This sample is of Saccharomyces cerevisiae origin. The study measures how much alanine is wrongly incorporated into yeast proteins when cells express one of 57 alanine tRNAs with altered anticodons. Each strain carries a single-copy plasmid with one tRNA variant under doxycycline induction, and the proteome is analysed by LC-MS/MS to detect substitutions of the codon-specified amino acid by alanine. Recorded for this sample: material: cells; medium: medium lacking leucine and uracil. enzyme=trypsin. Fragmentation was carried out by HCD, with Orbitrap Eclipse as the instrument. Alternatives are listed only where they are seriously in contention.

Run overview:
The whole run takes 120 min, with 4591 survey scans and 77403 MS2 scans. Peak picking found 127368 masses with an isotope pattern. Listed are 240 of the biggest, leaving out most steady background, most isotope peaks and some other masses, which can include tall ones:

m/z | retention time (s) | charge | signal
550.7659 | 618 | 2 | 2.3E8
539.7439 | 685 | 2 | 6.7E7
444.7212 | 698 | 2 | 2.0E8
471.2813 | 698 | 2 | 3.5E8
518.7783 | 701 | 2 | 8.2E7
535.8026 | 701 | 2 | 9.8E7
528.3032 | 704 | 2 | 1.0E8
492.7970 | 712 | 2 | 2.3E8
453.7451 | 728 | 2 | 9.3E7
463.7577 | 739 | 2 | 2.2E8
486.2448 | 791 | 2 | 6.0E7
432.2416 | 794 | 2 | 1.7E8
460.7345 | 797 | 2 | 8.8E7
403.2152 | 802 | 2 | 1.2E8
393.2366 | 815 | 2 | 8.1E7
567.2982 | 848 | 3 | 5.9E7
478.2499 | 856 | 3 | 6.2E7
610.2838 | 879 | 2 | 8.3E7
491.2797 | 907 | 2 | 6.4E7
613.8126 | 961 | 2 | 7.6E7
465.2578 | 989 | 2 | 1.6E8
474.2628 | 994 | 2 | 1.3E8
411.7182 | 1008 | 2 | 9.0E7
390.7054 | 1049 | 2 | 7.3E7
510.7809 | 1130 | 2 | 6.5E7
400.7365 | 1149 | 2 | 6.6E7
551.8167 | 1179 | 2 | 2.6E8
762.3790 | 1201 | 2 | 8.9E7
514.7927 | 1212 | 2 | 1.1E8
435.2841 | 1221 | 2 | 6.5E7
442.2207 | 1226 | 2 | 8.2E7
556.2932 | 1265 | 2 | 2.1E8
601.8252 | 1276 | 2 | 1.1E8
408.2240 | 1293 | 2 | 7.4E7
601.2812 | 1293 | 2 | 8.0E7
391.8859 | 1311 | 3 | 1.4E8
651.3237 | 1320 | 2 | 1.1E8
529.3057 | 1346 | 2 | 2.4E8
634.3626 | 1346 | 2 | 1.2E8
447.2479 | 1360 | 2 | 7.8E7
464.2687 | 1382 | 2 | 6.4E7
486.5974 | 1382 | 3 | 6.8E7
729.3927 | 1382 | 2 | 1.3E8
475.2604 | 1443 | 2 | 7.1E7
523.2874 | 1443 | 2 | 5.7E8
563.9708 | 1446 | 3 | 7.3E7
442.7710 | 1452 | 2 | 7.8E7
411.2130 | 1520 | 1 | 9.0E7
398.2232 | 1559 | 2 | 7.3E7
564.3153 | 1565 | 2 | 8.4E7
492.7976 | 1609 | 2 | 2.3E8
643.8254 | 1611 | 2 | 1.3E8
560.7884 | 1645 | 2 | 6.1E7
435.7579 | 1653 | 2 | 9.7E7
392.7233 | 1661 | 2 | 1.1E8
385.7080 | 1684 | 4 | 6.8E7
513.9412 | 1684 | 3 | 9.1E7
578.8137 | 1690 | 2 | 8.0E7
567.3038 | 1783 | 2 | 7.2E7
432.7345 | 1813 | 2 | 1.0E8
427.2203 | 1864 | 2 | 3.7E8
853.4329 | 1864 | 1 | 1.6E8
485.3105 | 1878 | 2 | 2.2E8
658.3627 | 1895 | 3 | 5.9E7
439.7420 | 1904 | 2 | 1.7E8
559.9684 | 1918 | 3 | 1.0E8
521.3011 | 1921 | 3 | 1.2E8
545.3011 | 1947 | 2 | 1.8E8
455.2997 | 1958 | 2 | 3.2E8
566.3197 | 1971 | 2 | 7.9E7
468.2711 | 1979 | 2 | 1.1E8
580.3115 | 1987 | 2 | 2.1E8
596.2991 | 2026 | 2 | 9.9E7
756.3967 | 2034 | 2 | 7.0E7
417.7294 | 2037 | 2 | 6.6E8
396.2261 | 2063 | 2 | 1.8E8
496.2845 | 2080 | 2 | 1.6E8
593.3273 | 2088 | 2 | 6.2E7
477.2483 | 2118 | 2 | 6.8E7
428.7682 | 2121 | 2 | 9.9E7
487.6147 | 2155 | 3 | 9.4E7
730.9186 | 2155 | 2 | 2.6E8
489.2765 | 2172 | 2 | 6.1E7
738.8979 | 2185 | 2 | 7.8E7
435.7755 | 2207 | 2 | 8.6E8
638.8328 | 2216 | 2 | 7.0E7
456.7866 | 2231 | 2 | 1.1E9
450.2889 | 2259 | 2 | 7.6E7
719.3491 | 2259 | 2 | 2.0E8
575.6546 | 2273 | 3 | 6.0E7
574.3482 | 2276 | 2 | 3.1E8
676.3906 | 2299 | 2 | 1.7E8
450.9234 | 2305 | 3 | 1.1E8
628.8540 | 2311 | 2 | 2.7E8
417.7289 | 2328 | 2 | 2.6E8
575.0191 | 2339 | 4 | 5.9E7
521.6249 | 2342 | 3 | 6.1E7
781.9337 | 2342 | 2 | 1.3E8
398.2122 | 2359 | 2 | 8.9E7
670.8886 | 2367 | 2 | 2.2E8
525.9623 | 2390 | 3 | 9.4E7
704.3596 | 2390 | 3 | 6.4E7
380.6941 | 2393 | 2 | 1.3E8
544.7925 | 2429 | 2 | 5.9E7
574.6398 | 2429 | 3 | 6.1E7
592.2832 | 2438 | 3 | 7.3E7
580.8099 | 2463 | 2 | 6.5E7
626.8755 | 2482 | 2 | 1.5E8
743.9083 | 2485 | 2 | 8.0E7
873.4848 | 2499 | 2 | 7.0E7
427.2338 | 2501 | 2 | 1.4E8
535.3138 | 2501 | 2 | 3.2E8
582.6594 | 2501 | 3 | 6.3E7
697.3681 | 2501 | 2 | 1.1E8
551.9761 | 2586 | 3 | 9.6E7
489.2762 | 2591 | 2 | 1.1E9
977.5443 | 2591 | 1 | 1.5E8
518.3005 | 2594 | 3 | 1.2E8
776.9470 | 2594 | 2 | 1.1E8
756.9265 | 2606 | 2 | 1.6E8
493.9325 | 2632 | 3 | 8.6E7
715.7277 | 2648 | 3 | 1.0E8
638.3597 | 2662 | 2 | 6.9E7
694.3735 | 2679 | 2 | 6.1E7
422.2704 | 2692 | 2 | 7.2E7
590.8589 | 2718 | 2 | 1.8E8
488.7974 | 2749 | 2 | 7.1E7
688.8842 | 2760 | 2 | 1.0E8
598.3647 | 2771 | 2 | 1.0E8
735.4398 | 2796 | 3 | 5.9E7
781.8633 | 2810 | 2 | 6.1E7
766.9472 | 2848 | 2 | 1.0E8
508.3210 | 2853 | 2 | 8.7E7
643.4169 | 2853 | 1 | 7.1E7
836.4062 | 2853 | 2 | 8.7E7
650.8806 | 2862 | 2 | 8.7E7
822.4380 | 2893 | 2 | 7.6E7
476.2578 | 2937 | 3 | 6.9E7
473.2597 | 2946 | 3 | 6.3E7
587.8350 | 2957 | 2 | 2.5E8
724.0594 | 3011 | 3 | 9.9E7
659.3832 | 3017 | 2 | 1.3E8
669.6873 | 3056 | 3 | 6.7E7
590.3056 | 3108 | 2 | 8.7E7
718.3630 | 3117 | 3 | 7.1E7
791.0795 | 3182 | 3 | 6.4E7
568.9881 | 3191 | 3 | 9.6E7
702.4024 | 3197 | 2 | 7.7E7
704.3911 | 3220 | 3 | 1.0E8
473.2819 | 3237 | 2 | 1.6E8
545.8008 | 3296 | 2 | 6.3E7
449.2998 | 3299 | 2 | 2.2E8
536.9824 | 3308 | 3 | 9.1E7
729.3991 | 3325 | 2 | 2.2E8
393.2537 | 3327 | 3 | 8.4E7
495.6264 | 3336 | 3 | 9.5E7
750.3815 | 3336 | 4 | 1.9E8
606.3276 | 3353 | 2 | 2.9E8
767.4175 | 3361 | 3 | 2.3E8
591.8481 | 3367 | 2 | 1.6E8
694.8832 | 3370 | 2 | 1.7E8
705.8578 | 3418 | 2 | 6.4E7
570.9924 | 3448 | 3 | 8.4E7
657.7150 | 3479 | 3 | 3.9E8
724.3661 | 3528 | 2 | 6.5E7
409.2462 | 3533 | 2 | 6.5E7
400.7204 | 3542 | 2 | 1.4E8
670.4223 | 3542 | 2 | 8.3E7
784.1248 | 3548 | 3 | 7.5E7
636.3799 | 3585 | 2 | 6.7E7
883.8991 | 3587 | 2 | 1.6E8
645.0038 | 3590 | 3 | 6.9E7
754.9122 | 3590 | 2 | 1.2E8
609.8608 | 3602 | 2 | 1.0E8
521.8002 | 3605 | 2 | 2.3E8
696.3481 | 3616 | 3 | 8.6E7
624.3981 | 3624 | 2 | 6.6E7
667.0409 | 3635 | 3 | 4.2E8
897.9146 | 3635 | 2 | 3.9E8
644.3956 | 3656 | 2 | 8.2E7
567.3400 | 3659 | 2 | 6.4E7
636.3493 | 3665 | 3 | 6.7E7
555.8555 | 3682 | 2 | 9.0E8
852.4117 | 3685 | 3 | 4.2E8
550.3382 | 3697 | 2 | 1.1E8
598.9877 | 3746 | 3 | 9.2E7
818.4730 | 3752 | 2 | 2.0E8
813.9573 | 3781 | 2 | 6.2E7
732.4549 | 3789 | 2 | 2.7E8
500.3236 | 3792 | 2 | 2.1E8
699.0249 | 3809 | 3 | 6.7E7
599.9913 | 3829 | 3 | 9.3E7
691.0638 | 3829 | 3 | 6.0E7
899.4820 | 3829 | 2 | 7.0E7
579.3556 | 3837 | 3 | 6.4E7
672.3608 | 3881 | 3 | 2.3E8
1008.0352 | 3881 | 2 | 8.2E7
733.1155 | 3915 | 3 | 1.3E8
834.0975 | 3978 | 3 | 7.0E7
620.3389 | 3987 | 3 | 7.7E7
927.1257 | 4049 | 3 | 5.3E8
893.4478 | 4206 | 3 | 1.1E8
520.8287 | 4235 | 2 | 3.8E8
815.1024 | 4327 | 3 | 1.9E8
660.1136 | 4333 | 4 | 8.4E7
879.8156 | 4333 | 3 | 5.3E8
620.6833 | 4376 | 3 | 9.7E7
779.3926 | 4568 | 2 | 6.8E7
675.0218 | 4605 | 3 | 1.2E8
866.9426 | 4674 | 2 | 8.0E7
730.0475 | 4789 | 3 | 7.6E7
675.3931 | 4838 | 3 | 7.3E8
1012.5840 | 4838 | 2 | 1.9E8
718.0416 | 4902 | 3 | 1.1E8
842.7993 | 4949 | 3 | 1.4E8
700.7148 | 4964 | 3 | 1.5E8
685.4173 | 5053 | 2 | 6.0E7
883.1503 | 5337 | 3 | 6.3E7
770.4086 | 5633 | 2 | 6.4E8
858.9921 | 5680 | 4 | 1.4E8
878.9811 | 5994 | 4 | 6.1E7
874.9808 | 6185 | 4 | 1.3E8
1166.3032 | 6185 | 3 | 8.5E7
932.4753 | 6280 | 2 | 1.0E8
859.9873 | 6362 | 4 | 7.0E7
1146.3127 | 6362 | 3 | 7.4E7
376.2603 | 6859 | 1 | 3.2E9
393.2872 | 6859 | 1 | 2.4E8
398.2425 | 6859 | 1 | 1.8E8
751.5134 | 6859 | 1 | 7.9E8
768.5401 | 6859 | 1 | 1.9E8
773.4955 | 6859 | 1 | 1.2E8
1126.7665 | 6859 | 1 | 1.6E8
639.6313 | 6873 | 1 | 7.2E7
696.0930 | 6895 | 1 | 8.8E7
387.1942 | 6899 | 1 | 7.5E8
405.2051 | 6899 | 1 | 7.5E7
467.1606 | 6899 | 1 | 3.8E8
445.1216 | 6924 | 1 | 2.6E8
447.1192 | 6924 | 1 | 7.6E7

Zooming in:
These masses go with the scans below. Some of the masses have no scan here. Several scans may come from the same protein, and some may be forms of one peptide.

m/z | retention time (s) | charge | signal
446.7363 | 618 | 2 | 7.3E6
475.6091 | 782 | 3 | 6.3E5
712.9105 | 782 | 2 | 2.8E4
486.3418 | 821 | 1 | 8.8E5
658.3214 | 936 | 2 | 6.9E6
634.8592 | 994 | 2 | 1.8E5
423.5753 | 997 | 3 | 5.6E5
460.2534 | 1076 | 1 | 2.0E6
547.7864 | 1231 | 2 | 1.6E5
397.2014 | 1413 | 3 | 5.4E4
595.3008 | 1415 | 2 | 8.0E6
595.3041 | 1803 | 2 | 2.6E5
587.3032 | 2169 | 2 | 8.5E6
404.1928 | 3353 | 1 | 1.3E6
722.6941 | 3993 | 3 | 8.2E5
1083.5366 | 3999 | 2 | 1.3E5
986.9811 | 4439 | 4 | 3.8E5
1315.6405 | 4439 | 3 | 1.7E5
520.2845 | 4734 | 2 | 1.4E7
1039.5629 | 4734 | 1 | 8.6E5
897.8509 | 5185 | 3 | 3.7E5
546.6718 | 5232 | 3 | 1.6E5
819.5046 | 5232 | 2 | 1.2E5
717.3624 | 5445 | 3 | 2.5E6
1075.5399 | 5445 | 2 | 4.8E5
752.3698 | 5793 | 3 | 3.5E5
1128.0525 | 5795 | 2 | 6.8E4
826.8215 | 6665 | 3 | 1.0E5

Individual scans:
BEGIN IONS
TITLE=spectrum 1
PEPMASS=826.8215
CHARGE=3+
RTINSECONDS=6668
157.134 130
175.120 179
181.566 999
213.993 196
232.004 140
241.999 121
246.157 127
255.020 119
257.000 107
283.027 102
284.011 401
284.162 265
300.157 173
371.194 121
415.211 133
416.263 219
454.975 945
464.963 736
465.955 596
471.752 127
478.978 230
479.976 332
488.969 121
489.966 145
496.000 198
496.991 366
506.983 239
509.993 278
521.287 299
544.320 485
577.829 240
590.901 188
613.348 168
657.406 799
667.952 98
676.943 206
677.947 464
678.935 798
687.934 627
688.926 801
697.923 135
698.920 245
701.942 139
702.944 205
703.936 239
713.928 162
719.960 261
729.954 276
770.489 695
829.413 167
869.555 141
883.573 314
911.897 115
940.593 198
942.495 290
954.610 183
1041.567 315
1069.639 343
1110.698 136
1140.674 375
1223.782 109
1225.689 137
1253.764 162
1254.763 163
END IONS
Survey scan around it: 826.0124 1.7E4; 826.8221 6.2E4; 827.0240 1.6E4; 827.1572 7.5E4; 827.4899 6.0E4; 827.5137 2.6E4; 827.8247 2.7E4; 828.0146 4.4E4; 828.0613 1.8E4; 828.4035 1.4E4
Peaks accounted for:
  175.120 y1
  246.157 y2
  416.263 y3
  544.320 y4
  657.406 y5
  770.489 y6
  883.573 y7
  954.610 y8
  1069.639 y9
  1140.674 y10
  1253.764 y11
  942.495 b9
  1225.689 b12
  157.134 a2
  300.157 internal-VEA
  371.194 internal-LADA
  1254.763 y11 isotope
Assignment: AIPIVEAM[Oxidation]TALVLADALLIQK[Acetyl]AR (confidence 99%)

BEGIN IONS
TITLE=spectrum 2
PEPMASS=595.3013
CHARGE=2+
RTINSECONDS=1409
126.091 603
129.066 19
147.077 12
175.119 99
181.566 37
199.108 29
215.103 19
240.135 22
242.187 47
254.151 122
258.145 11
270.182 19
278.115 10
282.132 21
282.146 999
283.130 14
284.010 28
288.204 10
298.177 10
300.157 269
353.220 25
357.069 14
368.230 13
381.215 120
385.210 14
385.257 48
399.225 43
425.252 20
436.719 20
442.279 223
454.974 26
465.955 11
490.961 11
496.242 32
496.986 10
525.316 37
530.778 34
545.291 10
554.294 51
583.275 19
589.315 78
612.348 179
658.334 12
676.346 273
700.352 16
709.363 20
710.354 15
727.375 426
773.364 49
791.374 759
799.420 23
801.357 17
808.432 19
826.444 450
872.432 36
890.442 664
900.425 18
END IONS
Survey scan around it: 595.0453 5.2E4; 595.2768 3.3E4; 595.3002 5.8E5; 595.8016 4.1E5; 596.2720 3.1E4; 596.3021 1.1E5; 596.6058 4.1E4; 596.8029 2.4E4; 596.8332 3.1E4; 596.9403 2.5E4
Peaks accounted for:
  175.119 y1
  288.204 y2
  385.257 y3
  442.279 y4
  589.315 y5
  676.346 y6
  791.374 y7
  890.442 y8
  530.778 y9²⁺
  300.157 b2
  399.225 b3
  368.230 y3-NH3
  425.252 y4-NH3
  525.316 y5-CH4SO
  612.348 y6-CH4SO
  658.334 y6-H2O
  727.375 y7-CH4SO
  773.364 y7-H2O
  826.444 y8-CH4SO
  872.432 y8-H2O
  436.719 y8-H2O²⁺
  282.146 b2-H2O
  283.130 b2-NH3
  381.215 b3-H2O
  496.242 b4-H2O
  583.275 b5-H2O
  215.103 internal-VD
  242.187 internal-K[Acetyl]V-CO
  270.182 internal-K[Acetyl]V
  385.210 internal-K[Acetyl]VD
  126.091 imm. K(ac)-NH3
Assignment: EK[Acetyl]VDSM[Oxidation]GPIR (confidence 99%)

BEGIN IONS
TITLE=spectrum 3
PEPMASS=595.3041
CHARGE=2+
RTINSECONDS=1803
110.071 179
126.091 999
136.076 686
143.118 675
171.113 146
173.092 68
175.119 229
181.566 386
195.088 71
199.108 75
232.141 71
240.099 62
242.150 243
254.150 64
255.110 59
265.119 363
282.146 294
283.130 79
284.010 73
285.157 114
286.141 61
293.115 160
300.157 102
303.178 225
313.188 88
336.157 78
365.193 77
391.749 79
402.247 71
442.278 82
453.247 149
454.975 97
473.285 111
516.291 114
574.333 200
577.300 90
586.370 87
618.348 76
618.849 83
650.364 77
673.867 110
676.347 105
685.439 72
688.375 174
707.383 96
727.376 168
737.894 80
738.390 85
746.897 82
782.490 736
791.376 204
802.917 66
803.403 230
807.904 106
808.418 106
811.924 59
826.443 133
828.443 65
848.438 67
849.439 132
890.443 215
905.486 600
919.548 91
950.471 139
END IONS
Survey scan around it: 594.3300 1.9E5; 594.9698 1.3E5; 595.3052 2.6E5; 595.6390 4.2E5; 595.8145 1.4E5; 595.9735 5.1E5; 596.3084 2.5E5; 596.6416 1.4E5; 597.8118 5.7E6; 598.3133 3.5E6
Same precursor as scan 2, but 7 min later. The peaks in common include that scan's b2, y1, y4, y6, y7 and y8.
Peaks accounted for:
  175.119 y1
  442.278 y4
  676.347 y6
  791.376 y7
  890.443 y8
  300.157 b2
  727.376 y7-CH4SO
  826.443 y8-CH4SO
  282.146 b2-H2O
  283.130 b2-NH3
  126.091 imm. K(ac)-NH3
  143.118 imm. K(ac)
Assignment: EK[Acetyl]VDSM[Oxidation]GPIR (confidence 90%)

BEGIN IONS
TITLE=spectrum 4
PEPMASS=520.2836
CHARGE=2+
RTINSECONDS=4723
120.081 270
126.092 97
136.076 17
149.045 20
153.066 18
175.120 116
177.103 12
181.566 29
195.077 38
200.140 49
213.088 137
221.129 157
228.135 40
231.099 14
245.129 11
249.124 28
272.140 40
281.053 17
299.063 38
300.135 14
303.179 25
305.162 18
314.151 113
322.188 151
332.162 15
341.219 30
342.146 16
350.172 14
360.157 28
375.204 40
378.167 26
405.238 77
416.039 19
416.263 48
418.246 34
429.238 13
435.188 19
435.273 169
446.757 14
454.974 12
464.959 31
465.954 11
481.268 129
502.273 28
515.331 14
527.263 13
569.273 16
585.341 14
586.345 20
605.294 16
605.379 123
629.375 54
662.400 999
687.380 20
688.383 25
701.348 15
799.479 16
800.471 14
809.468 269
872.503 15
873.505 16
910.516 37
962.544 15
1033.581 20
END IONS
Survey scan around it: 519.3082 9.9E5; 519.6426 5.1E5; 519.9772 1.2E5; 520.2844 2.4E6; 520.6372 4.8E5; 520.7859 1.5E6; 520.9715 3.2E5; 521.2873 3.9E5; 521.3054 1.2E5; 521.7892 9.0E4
Peaks accounted for:
  175.120 y1
  322.188 y2
  435.273 y3
  605.379 y4
  662.400 y5
  809.468 y6
  405.238 y6²⁺
  910.516 y7
  231.099 b2
  378.167 b3
  435.188 b4
  605.294 b5
  305.162 y2-NH3
  418.246 y3-NH3
  446.757 y7-H2O²⁺
  213.088 b2-H2O
  360.157 b3-H2O
  701.348 b6-NH3
  350.172 a3
  200.140 internal-GK[Acetyl]-CO
  221.129 internal-TF-CO
  228.135 internal-GK[Acetyl]
  249.124 internal-TF
  341.219 internal-GK[Acetyl]L
  375.204 internal-FGK[Acetyl]
  120.081 imm. F
  126.092 imm. K(ac)-NH3
Assignment: [Acetyl]-STFGK[Acetyl]LFR (confidence 99%)

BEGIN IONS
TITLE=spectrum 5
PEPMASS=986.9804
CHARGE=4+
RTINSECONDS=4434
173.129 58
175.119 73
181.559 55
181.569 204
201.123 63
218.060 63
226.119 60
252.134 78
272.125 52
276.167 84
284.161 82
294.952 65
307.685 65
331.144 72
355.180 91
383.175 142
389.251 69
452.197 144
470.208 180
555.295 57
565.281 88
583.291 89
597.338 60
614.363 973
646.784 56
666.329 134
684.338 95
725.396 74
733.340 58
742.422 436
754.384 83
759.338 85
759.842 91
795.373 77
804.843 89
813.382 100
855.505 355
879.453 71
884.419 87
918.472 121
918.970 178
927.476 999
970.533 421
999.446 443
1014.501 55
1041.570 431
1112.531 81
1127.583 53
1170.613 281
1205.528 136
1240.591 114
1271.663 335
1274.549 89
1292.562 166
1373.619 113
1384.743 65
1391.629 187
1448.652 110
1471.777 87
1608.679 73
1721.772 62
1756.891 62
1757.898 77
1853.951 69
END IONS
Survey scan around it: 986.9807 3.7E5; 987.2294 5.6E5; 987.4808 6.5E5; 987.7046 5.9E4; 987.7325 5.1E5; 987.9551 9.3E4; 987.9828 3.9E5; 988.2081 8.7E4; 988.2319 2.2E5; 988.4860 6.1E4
Peaks accounted for:
  175.119 y1
  276.167 y2
  389.251 y3
  614.363 y5
  307.685 y5²⁺
  742.422 y6
  855.505 y7
  970.533 y8
  1041.570 y9
  1170.613 y10
  1271.663 y11
  1384.743 y12
  1471.777 y13
  1756.891 y16
  1853.951 y17
  927.476 y17²⁺
  201.123 b2
  1205.528 b10
  1292.562 b11
  646.784 b11²⁺
  1391.629 b12
  1448.652 b13
  1608.679 b14
  804.843 b14²⁺
  1721.772 b15
  597.338 y5-NH3
  725.396 y6-NH3
  918.472 y17-H2O²⁺
  918.970 y17-NH3²⁺
  284.161 b3-H2O
  1274.549 b11-H2O
  1373.619 b12-H2O
  173.129 a2
  218.060 internal-GC[Carbamidomethyl]
  226.119 internal-QP
  252.134 internal-PPG
  272.125 internal-VDG
  331.144 internal-C[Carbamidomethyl]K[Acetyl]
  383.175 internal-PPGM
  470.208 internal-PPGMS
  583.291 internal-PPGMSL
  1757.898 y16 isotope
Assignment: VTTYGESHC[Carbamidomethyl]K[Acetyl]SVGC[Carbamidomethyl]IVDGVPPGMSLTEADIQPQLTR (confidence 99%)

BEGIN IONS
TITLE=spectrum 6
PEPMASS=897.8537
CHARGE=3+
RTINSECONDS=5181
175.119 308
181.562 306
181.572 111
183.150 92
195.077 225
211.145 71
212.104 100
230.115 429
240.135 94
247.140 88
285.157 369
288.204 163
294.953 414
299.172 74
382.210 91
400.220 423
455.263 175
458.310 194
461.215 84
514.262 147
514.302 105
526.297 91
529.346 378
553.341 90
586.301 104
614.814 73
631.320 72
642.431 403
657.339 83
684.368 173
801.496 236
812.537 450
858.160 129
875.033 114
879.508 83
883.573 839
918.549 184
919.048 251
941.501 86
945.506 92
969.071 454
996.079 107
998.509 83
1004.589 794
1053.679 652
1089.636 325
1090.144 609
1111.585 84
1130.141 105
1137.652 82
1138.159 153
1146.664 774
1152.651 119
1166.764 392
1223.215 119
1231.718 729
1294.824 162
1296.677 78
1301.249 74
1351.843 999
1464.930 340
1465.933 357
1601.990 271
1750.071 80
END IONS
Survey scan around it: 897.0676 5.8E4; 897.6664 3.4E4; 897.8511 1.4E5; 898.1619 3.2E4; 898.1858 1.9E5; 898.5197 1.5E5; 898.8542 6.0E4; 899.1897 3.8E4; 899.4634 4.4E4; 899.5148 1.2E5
Peaks accounted for: none
Assignment: not identified

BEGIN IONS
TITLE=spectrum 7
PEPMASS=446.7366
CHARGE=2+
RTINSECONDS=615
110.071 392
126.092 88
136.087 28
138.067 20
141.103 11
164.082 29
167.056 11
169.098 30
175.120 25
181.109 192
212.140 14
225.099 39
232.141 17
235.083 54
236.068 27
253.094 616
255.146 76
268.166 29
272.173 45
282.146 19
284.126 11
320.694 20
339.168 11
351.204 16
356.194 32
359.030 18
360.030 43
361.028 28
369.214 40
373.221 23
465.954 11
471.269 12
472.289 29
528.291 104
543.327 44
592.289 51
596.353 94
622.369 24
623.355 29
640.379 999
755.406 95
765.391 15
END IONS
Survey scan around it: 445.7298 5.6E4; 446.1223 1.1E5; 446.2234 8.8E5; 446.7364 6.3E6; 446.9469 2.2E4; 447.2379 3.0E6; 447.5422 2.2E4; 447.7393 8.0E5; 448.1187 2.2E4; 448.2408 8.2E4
Peaks accounted for:
  175.120 y1
  272.173 y2
  373.221 y3
  472.289 y4
  543.327 y5
  640.379 y6
  320.694 y6²⁺
  755.406 y7
  253.094 b2
  255.146 y2-NH3
  356.194 y3-NH3
  622.369 y6-H2O
  623.355 y6-NH3
  235.083 b2-H2O
  225.099 a2
  141.103 internal-PA-CO
  169.098 internal-PA
  268.166 internal-PAV
  284.126 internal-DPA
  369.214 internal-PAVT
  110.071 imm. H
Assignment: HDPAVTPR (confidence 99%)

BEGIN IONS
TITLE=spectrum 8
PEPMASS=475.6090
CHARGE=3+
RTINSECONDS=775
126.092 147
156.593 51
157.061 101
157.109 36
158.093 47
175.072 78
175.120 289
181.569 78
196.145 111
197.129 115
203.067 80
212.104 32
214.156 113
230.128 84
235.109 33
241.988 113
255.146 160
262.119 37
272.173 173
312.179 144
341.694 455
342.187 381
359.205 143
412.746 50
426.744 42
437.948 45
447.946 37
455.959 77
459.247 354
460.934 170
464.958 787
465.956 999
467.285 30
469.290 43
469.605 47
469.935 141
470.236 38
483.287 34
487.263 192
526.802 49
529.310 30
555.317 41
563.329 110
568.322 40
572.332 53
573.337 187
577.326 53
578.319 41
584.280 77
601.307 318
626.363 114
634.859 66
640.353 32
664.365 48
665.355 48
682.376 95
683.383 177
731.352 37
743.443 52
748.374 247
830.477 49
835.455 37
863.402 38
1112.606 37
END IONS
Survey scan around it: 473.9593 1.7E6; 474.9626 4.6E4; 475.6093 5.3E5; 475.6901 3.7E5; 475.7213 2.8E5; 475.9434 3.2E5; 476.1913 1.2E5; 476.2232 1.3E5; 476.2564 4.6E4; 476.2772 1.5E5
Peaks accounted for:
  175.120 y1
  272.173 y2
  573.337 y5
  743.443 y6
  830.477 y7
  1112.606 y10
  634.859 y11²⁺
  157.109 b2²⁺
  467.285 b4
  682.376 b6
  341.694 b6²⁺
  426.744 b7²⁺
  483.287 b8²⁺
  526.802 b9²⁺
  577.326 b10²⁺
  158.093 y1-NH3
  255.146 y2-NH3
  578.319 b5-NH3
  664.365 b6-H2O
  665.355 b6-NH3
  835.455 b7-NH3
  568.322 b10-H2O²⁺
  469.605 precursor-H2O³⁺
  469.935 precursor-NH3³⁺
  126.092 imm. K(ac)-NH3
Assignment: RRPGQSK[Acetyl]LSTPR (confidence 99%)

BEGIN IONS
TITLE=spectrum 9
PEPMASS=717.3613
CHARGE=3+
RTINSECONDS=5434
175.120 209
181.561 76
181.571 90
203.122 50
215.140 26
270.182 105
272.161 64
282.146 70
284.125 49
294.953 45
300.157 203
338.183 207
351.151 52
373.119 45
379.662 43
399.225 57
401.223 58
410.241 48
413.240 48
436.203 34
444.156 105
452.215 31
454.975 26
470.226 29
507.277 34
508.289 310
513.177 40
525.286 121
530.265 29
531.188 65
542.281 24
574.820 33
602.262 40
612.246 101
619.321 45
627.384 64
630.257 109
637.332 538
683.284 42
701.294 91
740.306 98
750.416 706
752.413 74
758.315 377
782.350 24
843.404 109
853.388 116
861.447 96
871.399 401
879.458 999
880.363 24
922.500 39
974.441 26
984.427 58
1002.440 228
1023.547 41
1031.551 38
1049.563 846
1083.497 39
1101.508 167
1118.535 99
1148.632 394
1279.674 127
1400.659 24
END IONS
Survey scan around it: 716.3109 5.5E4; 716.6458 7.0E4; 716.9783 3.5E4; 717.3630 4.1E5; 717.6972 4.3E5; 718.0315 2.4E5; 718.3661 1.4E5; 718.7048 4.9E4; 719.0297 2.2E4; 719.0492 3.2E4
Peaks accounted for:
  175.120 y1
  338.183 y2
  508.289 y3
  637.332 y4
  750.416 y5
  879.458 y6
  1049.563 y7
  525.286 y7²⁺
  1148.632 y8
  574.820 y8²⁺
  1279.674 y9
  373.119 b3
  444.156 b4
  531.188 b5
  630.257 b6
  701.294 b7
  758.315 b8
  871.399 b9
  1002.440 b10
  1101.508 b11
  1400.659 b13
  619.321 y4-H2O
  861.447 y6-H2O
  1031.551 y7-H2O
  513.177 b5-H2O
  612.246 b6-H2O
  683.284 b7-H2O
  740.306 b8-H2O
  853.388 b9-H2O
  984.427 b10-H2O
  1083.497 b11-H2O
  602.262 a6
  843.404 a9
  974.441 a10
  270.182 internal-VK[Acetyl]
  272.161 internal-K[Acetyl]E-CO
  282.146 internal-K[Acetyl]E-H2O
  284.125 internal-PDA
  300.157 internal-K[Acetyl]E
  399.225 internal-VK[Acetyl]E
  401.223 internal-MVK[Acetyl]
  413.240 internal-K[Acetyl]EI
  470.226 internal-PDASV
  530.265 internal-MVK[Acetyl]E
  542.281 internal-K[Acetyl]EIE
Assignment: C[Carbamidomethyl]PDASVAGLMVK[Acetyl]EIEK[Acetyl]YR (confidence 90%)

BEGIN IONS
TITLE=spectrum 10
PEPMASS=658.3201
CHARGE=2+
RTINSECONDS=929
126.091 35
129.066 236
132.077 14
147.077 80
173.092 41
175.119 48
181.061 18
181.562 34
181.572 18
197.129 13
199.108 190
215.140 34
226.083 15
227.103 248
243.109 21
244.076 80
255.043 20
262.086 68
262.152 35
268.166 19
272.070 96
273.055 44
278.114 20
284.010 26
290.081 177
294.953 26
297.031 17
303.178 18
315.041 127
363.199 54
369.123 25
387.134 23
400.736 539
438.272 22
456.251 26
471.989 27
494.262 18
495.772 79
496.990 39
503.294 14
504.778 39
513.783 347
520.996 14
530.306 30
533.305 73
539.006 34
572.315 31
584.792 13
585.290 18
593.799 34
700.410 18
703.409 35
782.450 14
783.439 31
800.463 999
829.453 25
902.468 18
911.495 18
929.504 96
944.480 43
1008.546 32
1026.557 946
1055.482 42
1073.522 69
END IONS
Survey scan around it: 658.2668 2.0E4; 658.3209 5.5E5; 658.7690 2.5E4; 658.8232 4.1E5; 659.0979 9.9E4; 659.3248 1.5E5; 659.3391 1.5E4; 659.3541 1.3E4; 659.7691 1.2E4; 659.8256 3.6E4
Peaks accounted for:
  175.119 y1
  303.178 y2
  530.306 y4
  700.410 y5
  829.453 y6
  944.480 y7
  1073.522 y8
  243.109 b2
  226.083 b2-NH3
  126.091 imm. K(ac)-NH3
Assignment: NQEDEK[Acetyl]NLQR (confidence 90%)

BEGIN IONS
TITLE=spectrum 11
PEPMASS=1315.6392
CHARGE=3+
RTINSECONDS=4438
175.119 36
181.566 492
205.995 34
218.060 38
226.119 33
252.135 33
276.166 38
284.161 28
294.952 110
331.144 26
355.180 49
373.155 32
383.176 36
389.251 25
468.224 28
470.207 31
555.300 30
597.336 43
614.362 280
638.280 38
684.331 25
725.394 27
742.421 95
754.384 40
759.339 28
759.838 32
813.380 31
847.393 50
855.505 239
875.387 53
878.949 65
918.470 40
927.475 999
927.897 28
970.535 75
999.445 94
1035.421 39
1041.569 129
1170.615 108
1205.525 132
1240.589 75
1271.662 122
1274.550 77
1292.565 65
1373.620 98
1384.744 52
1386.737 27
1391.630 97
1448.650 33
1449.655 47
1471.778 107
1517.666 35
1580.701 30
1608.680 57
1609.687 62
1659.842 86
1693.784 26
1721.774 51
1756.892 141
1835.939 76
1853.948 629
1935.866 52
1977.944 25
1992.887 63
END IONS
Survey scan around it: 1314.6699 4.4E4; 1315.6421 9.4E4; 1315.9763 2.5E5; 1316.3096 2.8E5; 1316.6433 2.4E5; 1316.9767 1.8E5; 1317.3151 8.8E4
Same neutral mass as scan 5, in a different charge state and at about the same time. Shared peaks include scan 5's y9, y10, y11, y12, y13, y16, y17 and y17²⁺.
Peaks accounted for:
  175.119 y1
  276.166 y2
  389.251 y3
  614.362 y5
  742.421 y6
  855.505 y7
  970.535 y8
  1041.569 y9
  1170.615 y10
  1271.662 y11
  1384.744 y12
  1471.778 y13
  1659.842 y15
  1756.892 y16
  878.949 y16²⁺
  1853.948 y17
  927.475 y17²⁺
  875.387 b8
  1035.421 b9
  1205.525 b10
  1292.565 b11
  1391.630 b12
  1448.650 b13
  1608.680 b14
  1721.774 b15
  1935.866 b17
  1992.887 b18
  597.336 y5-NH3
  725.394 y6-NH3
  1835.939 y17-H2O
  918.470 y17-H2O²⁺
  284.161 b3-H2O
  1274.550 b11-H2O
  1373.620 b12-H2O
  847.393 a8
  218.060 internal-GC[Carbamidomethyl]
  226.119 internal-QP
  252.135 internal-PPG
  331.144 internal-C[Carbamidomethyl]K[Acetyl]
  373.155 internal-PGMS
  383.176 internal-PPGM
  470.207 internal-PPGMS
  1449.655 b13 isotope
  1609.687 b14 isotope
Assignment: VTTYGESHC[Carbamidomethyl]K[Acetyl]SVGC[Carbamidomethyl]IVDGVPPGMSLTEADIQPQLTR (confidence 99%)

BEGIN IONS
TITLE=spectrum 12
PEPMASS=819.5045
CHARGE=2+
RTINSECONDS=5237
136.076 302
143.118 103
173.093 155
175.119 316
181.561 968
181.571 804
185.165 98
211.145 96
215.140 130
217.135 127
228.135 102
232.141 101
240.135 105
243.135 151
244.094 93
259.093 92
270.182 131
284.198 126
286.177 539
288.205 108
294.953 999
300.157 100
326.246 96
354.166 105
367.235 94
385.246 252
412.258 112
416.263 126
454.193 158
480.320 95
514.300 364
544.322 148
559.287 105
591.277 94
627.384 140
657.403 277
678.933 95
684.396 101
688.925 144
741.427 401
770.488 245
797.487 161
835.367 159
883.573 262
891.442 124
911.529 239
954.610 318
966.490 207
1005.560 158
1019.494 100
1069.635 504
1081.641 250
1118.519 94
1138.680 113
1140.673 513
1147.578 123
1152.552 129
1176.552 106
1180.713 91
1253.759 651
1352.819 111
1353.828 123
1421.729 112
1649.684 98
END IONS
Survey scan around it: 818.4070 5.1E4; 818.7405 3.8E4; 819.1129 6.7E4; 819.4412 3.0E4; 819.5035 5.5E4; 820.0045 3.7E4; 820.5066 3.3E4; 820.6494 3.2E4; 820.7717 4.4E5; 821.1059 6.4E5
Relative to scan 1, this peptide measures about 840.45 Da lighter. The peaks in common include scan 1's y4, y5, y6, y7, y8, y9, y10 and y11. Shifted by that mass: scan 1's b12 to 385.246 (b4 here).
Peaks accounted for:
  175.119 y1
  416.263 y3
  544.322 y4
  657.403 y5
  770.488 y6
  883.573 y7
  954.610 y8
  1069.635 y9
  1140.673 y10
  1253.759 y11
  627.384 y11²⁺
  1352.819 y12
  173.093 b2
  286.177 b3
  385.246 b4
  684.396 b7
  367.235 b4-H2O
  480.320 b5-H2O
  284.198 internal-ALV
  300.157 internal-LAD
  326.246 internal-LVL
  412.258 internal-IQK[Acetyl]
  143.118 imm. K(ac)
  1353.828 y12 isotope
Assignment: TALVLADALLIQK[Acetyl]AR (confidence 99%)

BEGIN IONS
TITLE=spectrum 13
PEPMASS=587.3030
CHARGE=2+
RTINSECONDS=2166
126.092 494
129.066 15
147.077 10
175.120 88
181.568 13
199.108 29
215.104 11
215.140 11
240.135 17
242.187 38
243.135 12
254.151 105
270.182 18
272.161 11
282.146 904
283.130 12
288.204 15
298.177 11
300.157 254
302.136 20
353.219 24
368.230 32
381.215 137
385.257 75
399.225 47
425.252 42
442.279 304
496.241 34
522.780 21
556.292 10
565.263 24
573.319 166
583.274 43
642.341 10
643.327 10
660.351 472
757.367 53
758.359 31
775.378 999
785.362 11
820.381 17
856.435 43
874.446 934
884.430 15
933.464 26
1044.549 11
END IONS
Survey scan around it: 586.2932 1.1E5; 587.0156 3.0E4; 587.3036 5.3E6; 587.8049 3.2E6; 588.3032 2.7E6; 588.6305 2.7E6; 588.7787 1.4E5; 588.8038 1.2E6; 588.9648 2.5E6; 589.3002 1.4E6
Relative to scan 2, this peptide measures about 16.00 Da lighter. Shared peaks include that scan's b2, b3, y1, y2, y3 and y4. Moved by the same mass, divided by the ion's charge: scan 2's y5 to 573.319, y6 to 660.351, y7 to 775.378, y8 to 874.446, y9²⁺ to 522.780.
Peaks accounted for:
  175.120 y1
  288.204 y2
  385.257 y3
  442.279 y4
  573.319 y5
  660.351 y6
  775.378 y7
  874.446 y8
  1044.549 y9
  522.780 y9²⁺
  300.157 b2
  399.225 b3
  368.230 y3-NH3
  425.252 y4-NH3
  556.292 y5-NH3
  642.341 y6-H2O
  643.327 y6-NH3
  757.367 y7-H2O
  758.359 y7-NH3
  856.435 y8-H2O
  282.146 b2-H2O
  283.130 b2-NH3
  381.215 b3-H2O
  496.241 b4-H2O
  583.274 b5-H2O
  272.161 a2
  215.104 internal-VD
  242.187 internal-K[Acetyl]V-CO
  270.182 internal-K[Acetyl]V
  302.136 internal-VDS
  126.092 imm. K(ac)-NH3
Assignment: EK[Acetyl]VDSMGPIR (confidence 99%)

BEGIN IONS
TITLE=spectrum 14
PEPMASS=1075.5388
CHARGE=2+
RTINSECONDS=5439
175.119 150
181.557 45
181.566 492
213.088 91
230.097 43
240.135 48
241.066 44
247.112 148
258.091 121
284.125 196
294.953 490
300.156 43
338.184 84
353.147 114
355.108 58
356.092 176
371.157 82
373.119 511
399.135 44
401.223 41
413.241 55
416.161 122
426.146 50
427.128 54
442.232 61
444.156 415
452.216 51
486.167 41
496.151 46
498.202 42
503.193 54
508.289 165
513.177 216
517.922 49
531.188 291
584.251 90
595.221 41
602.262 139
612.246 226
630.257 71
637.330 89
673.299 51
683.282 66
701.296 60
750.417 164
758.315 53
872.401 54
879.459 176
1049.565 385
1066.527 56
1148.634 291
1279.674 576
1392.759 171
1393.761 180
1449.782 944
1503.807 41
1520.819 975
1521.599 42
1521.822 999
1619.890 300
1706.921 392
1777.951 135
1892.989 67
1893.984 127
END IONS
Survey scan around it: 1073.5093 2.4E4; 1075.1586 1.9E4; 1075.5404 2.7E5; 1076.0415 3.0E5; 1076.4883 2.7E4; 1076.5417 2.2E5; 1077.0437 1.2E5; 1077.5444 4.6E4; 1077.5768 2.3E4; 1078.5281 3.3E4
Same neutral mass as scan 9, in a different charge state and at about the same time. Shared peaks include scan 9's y2, y3, y4, y5, y6, y7, y8 and y9.
Peaks accounted for:
  175.119 y1
  338.184 y2
  508.289 y3
  637.330 y4
  750.417 y5
  879.459 y6
  1049.565 y7
  1148.634 y8
  1279.674 y9
  1392.759 y10
  1449.782 y11
  1520.819 y12
  1619.890 y13
  1706.921 y14
  1777.951 y15
  1892.989 y16
  258.091 b2
  373.119 b3
  444.156 b4
  531.188 b5
  630.257 b6
  701.296 b7
  758.315 b8
  355.108 b3-H2O
  426.146 b4-H2O
  513.177 b5-H2O
  612.246 b6-H2O
  683.282 b7-H2O
  230.097 a2
  416.161 a4
  503.193 a5
  602.262 a6
  673.299 a7
  1066.527 precursor-H2O²⁺
  213.088 internal-PD
  284.125 internal-PDA
  300.156 internal-K[Acetyl]E
  371.157 internal-PDAS
  401.223 internal-MVK[Acetyl]
  413.241 internal-K[Acetyl]EI
  1393.761 y10 isotope
  1521.822 y12 isotope
  1893.984 y16 isotope
Assignment: C[Carbamidomethyl]PDASVAGLMVK[Acetyl]EIEK[Acetyl]YR (confidence 90%)

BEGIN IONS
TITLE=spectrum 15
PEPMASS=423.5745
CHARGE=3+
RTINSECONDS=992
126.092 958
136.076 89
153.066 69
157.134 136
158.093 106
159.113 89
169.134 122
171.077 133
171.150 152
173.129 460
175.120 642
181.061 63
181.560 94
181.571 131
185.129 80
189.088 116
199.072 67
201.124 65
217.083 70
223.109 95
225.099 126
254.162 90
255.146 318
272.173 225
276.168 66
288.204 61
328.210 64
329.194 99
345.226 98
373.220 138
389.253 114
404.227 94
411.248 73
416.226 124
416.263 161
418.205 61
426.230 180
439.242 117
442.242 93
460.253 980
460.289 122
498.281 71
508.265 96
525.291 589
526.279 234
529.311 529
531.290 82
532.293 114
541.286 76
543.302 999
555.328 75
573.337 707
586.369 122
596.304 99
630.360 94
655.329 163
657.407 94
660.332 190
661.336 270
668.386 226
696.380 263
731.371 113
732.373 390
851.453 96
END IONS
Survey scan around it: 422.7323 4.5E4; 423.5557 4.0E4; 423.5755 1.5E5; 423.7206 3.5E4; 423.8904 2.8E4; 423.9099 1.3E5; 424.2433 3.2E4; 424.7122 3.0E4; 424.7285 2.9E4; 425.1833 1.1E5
Relative to scan 8, this peptide measures about 156.10 Da lighter. The peaks in common include scan 8's y1, y2 and y5. Shifted by that mass: that scan's b6 to 526.279 (b5 here).
Peaks accounted for:
  175.120 y1
  272.173 y2
  373.220 y3
  460.253 y4
  573.337 y5
  254.162 b2
  439.242 b4
  526.279 b5
  696.380 b6
  158.093 y1-NH3
  255.146 y2-NH3
  442.242 y4-H2O
  555.328 y5-H2O
  508.265 b5-H2O
  411.248 a4
  498.281 a5
  668.386 a6
  126.092 imm. K(ac)-NH3
Assignment: RPGQSK[Acetyl]LSTPR (confidence 99%)

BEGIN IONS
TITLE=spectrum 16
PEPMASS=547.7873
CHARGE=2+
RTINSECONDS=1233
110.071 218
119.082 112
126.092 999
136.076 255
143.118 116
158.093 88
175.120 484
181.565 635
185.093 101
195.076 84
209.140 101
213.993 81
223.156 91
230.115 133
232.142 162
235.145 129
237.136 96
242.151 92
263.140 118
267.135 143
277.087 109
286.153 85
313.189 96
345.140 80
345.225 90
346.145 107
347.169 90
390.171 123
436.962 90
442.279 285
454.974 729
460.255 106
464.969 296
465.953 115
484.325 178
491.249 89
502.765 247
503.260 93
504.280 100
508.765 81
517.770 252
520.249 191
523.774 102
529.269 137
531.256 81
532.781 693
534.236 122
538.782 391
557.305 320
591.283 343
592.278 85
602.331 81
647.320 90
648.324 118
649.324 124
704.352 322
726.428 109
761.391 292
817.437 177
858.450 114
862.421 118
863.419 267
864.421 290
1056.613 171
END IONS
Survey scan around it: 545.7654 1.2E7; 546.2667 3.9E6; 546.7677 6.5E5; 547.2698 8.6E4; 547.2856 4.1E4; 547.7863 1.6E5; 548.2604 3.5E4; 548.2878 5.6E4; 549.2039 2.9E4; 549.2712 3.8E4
Peaks accounted for:
  175.120 y1
  232.142 y2
  520.249 y6
  591.283 y7
  761.391 y8
  504.280 b4
  863.419 b9
  158.093 y1-NH3
  557.305 b5-H2O
  538.782 precursor-H2O²⁺
  126.092 imm. K(ac)-NH3
  136.076 imm. Y
  143.118 imm. K(ac)
  864.421 b9 isotope
Assignment: YGIK[Acetyl]ASSGGGR (confidence 45%)

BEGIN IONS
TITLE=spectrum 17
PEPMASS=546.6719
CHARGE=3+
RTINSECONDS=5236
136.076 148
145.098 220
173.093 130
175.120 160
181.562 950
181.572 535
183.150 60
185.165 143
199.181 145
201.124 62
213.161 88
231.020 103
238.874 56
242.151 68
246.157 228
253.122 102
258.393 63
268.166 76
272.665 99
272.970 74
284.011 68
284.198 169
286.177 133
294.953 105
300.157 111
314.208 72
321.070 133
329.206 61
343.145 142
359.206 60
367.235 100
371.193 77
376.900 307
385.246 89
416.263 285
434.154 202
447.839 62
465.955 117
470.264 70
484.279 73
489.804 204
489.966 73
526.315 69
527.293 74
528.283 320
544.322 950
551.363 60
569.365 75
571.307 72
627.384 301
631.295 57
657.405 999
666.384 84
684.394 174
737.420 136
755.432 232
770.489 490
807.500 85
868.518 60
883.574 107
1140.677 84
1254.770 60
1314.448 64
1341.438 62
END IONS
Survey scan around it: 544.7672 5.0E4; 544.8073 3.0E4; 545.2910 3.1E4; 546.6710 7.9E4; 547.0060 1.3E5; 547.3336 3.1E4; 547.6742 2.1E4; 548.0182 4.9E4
The same neutral mass as scan 12, in a different charge state and at about the same time. Recurring here: scan 12's y1, y3, y4, y5, y6, y7, y10 and y11²⁺.
Peaks accounted for:
  175.120 y1
  246.157 y2
  416.263 y3
  544.322 y4
  272.665 y4²⁺
  657.405 y5
  329.206 y5²⁺
  770.489 y6
  883.574 y7
  1140.677 y10
  627.384 y11²⁺
  173.093 b2
  286.177 b3
  385.246 b4
  569.365 b6
  684.394 b7
  755.432 b8
  868.518 b9
  527.293 y4-NH3
  526.315 y9-H2O²⁺
  268.166 b3-H2O
  367.235 b4-H2O
  666.384 b7-H2O
  737.420 b8-H2O
  145.098 a2
  185.165 internal-LV-CO
  213.161 internal-LV
  242.151 internal-IQ
  284.198 internal-ALV
  300.157 internal-LAD
  371.193 internal-LADA
Assignment: TALVLADALLIQK[Acetyl]AR (confidence 99%)

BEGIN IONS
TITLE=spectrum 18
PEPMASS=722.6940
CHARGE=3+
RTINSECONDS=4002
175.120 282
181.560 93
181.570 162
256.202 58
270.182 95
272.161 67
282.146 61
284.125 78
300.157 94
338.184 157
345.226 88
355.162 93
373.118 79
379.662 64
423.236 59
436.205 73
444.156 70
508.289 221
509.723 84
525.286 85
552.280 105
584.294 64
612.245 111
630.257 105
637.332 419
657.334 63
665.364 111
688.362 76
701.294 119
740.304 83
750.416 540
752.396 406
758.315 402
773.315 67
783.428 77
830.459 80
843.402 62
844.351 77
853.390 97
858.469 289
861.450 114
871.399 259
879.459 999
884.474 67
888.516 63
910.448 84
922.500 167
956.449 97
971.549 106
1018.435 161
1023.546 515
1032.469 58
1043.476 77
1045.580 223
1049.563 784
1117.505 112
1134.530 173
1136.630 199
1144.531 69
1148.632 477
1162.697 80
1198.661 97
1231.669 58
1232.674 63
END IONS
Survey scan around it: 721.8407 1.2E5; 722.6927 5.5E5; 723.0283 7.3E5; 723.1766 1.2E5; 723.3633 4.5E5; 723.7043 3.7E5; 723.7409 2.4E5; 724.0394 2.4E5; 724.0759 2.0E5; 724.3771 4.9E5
Compared with scan 14, this peptide measures about 16.00 Da heavier. The peaks in common include scan 14's y1, y2, y3, y4, y5, y6, y7 and y8.
Peaks accounted for:
  175.120 y1
  338.184 y2
  508.289 y3
  637.332 y4
  750.416 y5
  879.459 y6
  1049.563 y7
  525.286 y7²⁺
  1148.632 y8
  373.118 b3
  444.156 b4
  630.257 b6
  701.294 b7
  758.315 b8
  871.399 b9
  1018.435 b10
  1117.505 b11
  861.450 y6-H2O
  1231.669 y9-CH4SO
  612.245 b6-H2O
  740.304 b8-H2O
  853.390 b9-H2O
  843.402 a9
  270.182 internal-VK[Acetyl]
  272.161 internal-K[Acetyl]E-CO
  282.146 internal-K[Acetyl]E-H2O
  284.125 internal-PDA
  300.157 internal-K[Acetyl]E
  1232.674 y9-CH4SO isotope
Assignment: C[Carbamidomethyl]PDASVAGLM[Oxidation]VK[Acetyl]EIEK[Acetyl]YR (confidence 90%)

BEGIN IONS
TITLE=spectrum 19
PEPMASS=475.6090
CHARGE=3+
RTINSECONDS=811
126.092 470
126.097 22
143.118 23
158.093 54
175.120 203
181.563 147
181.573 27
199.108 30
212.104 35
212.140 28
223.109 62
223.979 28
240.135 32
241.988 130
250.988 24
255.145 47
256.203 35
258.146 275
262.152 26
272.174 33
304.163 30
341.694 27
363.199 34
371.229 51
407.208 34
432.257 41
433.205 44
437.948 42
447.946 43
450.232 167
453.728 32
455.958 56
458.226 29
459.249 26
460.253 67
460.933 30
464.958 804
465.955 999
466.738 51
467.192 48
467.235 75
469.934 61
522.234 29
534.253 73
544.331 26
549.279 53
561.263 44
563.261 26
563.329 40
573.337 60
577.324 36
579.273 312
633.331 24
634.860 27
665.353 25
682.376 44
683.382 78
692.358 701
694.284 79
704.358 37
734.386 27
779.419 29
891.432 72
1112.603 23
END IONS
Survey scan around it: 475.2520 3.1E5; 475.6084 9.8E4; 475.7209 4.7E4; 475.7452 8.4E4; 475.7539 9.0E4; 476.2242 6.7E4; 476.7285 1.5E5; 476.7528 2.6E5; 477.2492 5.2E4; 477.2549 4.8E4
The same precursor as scan 8. Recurring here: that scan's b6, b6²⁺, b10²⁺, y1, y2, y5, y10 and y11²⁺.
Peaks accounted for:
  175.120 y1
  272.174 y2
  460.253 y4
  573.337 y5
  1112.603 y10
  634.860 y11²⁺
  682.376 b6
  341.694 b6²⁺
  577.324 b10²⁺
  158.093 y1-NH3
  255.145 y2-NH3
  665.353 b6-NH3
  469.934 precursor-NH3³⁺
  126.092 imm. K(ac)-NH3
  143.118 imm. K(ac)
Assignment: RRPGQSK[Acetyl]LSTPR (confidence 90%)

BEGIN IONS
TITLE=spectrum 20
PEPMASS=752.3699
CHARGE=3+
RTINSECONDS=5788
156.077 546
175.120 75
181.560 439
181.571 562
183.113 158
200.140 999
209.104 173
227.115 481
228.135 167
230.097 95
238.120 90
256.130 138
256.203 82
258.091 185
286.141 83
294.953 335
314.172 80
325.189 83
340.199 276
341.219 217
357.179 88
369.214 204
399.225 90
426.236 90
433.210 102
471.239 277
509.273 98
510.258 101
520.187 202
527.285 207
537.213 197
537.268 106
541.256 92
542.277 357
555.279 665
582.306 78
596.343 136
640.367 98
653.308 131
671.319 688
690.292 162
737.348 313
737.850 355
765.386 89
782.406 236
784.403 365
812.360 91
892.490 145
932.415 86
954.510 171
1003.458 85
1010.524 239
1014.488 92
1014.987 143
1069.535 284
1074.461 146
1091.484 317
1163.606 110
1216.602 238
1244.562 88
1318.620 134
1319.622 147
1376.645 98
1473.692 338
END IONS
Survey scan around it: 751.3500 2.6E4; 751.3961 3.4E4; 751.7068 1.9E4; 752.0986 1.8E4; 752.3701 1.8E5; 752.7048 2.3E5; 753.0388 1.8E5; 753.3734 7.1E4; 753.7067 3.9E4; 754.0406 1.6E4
Peaks accounted for:
  156.077 y1
  227.115 y2
  340.199 y3
  471.239 y4
  542.277 y5
  671.319 y6
  784.403 y7
  954.510 y8
  1069.535 y9
  1216.602 y10
  1376.645 y11
  1473.692 y12
  737.348 y12²⁺
  1014.488 y18²⁺
  228.135 b2
  325.189 b3
  426.236 b4
  596.343 b6
  782.406 b8
  1014.987 b18²⁺
  209.104 y2-H2O
  653.308 y6-H2O
  765.386 b8-NH3
  200.140 a2
  230.097 internal-PC[Carbamidomethyl]-CO
  238.120 internal-PTG-H2O
  256.130 internal-PTG
  258.091 internal-PC[Carbamidomethyl]
  286.141 internal-DK[Acetyl]
  314.172 internal-LEA
  357.179 internal-GLGE
  369.214 internal-LPTG
  399.225 internal-DK[Acetyl]L
  433.210 internal-FDK[Acetyl]
  520.187 internal-PC[Carbamidomethyl]FD
  555.279 internal-PTGLGE
  690.292 internal-PC[Carbamidomethyl]FDK[Acetyl]
  737.850 y12²⁺ isotope
Assignment: NLPTGLGEPC[Carbamidomethyl]FDK[Acetyl]LEAMLAH (confidence 99%)

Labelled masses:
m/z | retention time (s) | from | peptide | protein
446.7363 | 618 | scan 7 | HDPAVTPR | ARO2
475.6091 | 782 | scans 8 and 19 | RRPGQSK[Acetyl]LSTPR | ARO2
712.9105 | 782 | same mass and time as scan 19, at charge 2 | RRPGQSK[Acetyl]LSTPR | ARO2
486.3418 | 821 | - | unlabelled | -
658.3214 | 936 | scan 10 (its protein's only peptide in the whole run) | NQEDEK[Acetyl]NLQR | RTT102 (rests on one peptide)
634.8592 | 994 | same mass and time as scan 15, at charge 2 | RPGQSK[Acetyl]LSTPR | ARO2
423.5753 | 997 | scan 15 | RPGQSK[Acetyl]LSTPR | ARO2
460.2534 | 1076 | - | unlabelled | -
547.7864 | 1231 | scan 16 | YGIK[Acetyl]ASSGGGR (only a guess) | ARO2, if the peptide is right
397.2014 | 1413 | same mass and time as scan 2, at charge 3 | EK[Acetyl]VDSM[Oxidation]GPIR | ARO2
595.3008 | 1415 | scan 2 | EK[Acetyl]VDSM[Oxidation]GPIR | ARO2
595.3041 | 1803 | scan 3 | EK[Acetyl]VDSM[Oxidation]GPIR | ARO2
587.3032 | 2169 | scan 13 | EK[Acetyl]VDSMGPIR | ARO2
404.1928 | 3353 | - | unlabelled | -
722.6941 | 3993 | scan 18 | C[Carbamidomethyl]PDASVAGLM[Oxidation]VK[Acetyl]EIEK[Acetyl]YR | ARO2
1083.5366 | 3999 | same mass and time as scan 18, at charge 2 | C[Carbamidomethyl]PDASVAGLM[Oxidation]VK[Acetyl]EIEK[Acetyl]YR | ARO2
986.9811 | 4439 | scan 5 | VTTYGESHC[Carbamidomethyl]K[Acetyl]SVGC[Carbamidomethyl]IVDGVPPGMSLTEADIQPQLTR | ARO2
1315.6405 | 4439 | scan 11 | VTTYGESHC[Carbamidomethyl]K[Acetyl]SVGC[Carbamidomethyl]IVDGVPPGMSLTEADIQPQLTR | ARO2
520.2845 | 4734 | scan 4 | [Acetyl]-STFGK[Acetyl]LFR | ARO2
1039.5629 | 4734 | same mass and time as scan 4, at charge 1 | [Acetyl]-STFGK[Acetyl]LFR | ARO2
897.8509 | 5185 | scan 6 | unlabelled | -
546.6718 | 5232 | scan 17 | TALVLADALLIQK[Acetyl]AR | ARO2
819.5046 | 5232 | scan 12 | TALVLADALLIQK[Acetyl]AR | ARO2
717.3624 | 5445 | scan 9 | C[Carbamidomethyl]PDASVAGLMVK[Acetyl]EIEK[Acetyl]YR | ARO2
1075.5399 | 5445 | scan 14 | C[Carbamidomethyl]PDASVAGLMVK[Acetyl]EIEK[Acetyl]YR | ARO2
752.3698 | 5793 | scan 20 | NLPTGLGEPC[Carbamidomethyl]FDK[Acetyl]LEAMLAH | ARO2
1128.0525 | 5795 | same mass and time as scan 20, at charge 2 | NLPTGLGEPC[Carbamidomethyl]FDK[Acetyl]LEAMLAH | ARO2
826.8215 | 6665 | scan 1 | AIPIVEAM[Oxidation]TALVLADALLIQK[Acetyl]AR | ARO2

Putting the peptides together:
- Scans 1, 2, 3, 4, 5, 7, 8, 9, 11, 12, 13, 14, 15, 17, 18, 19 and 20: 10 peptides of Chorismate synthase ARO2 (ARO2, P28777). These scans cover residues 2-57, 182-209, 225-244 and 338-368 of its 376 residues. Scan 16 may belong here too.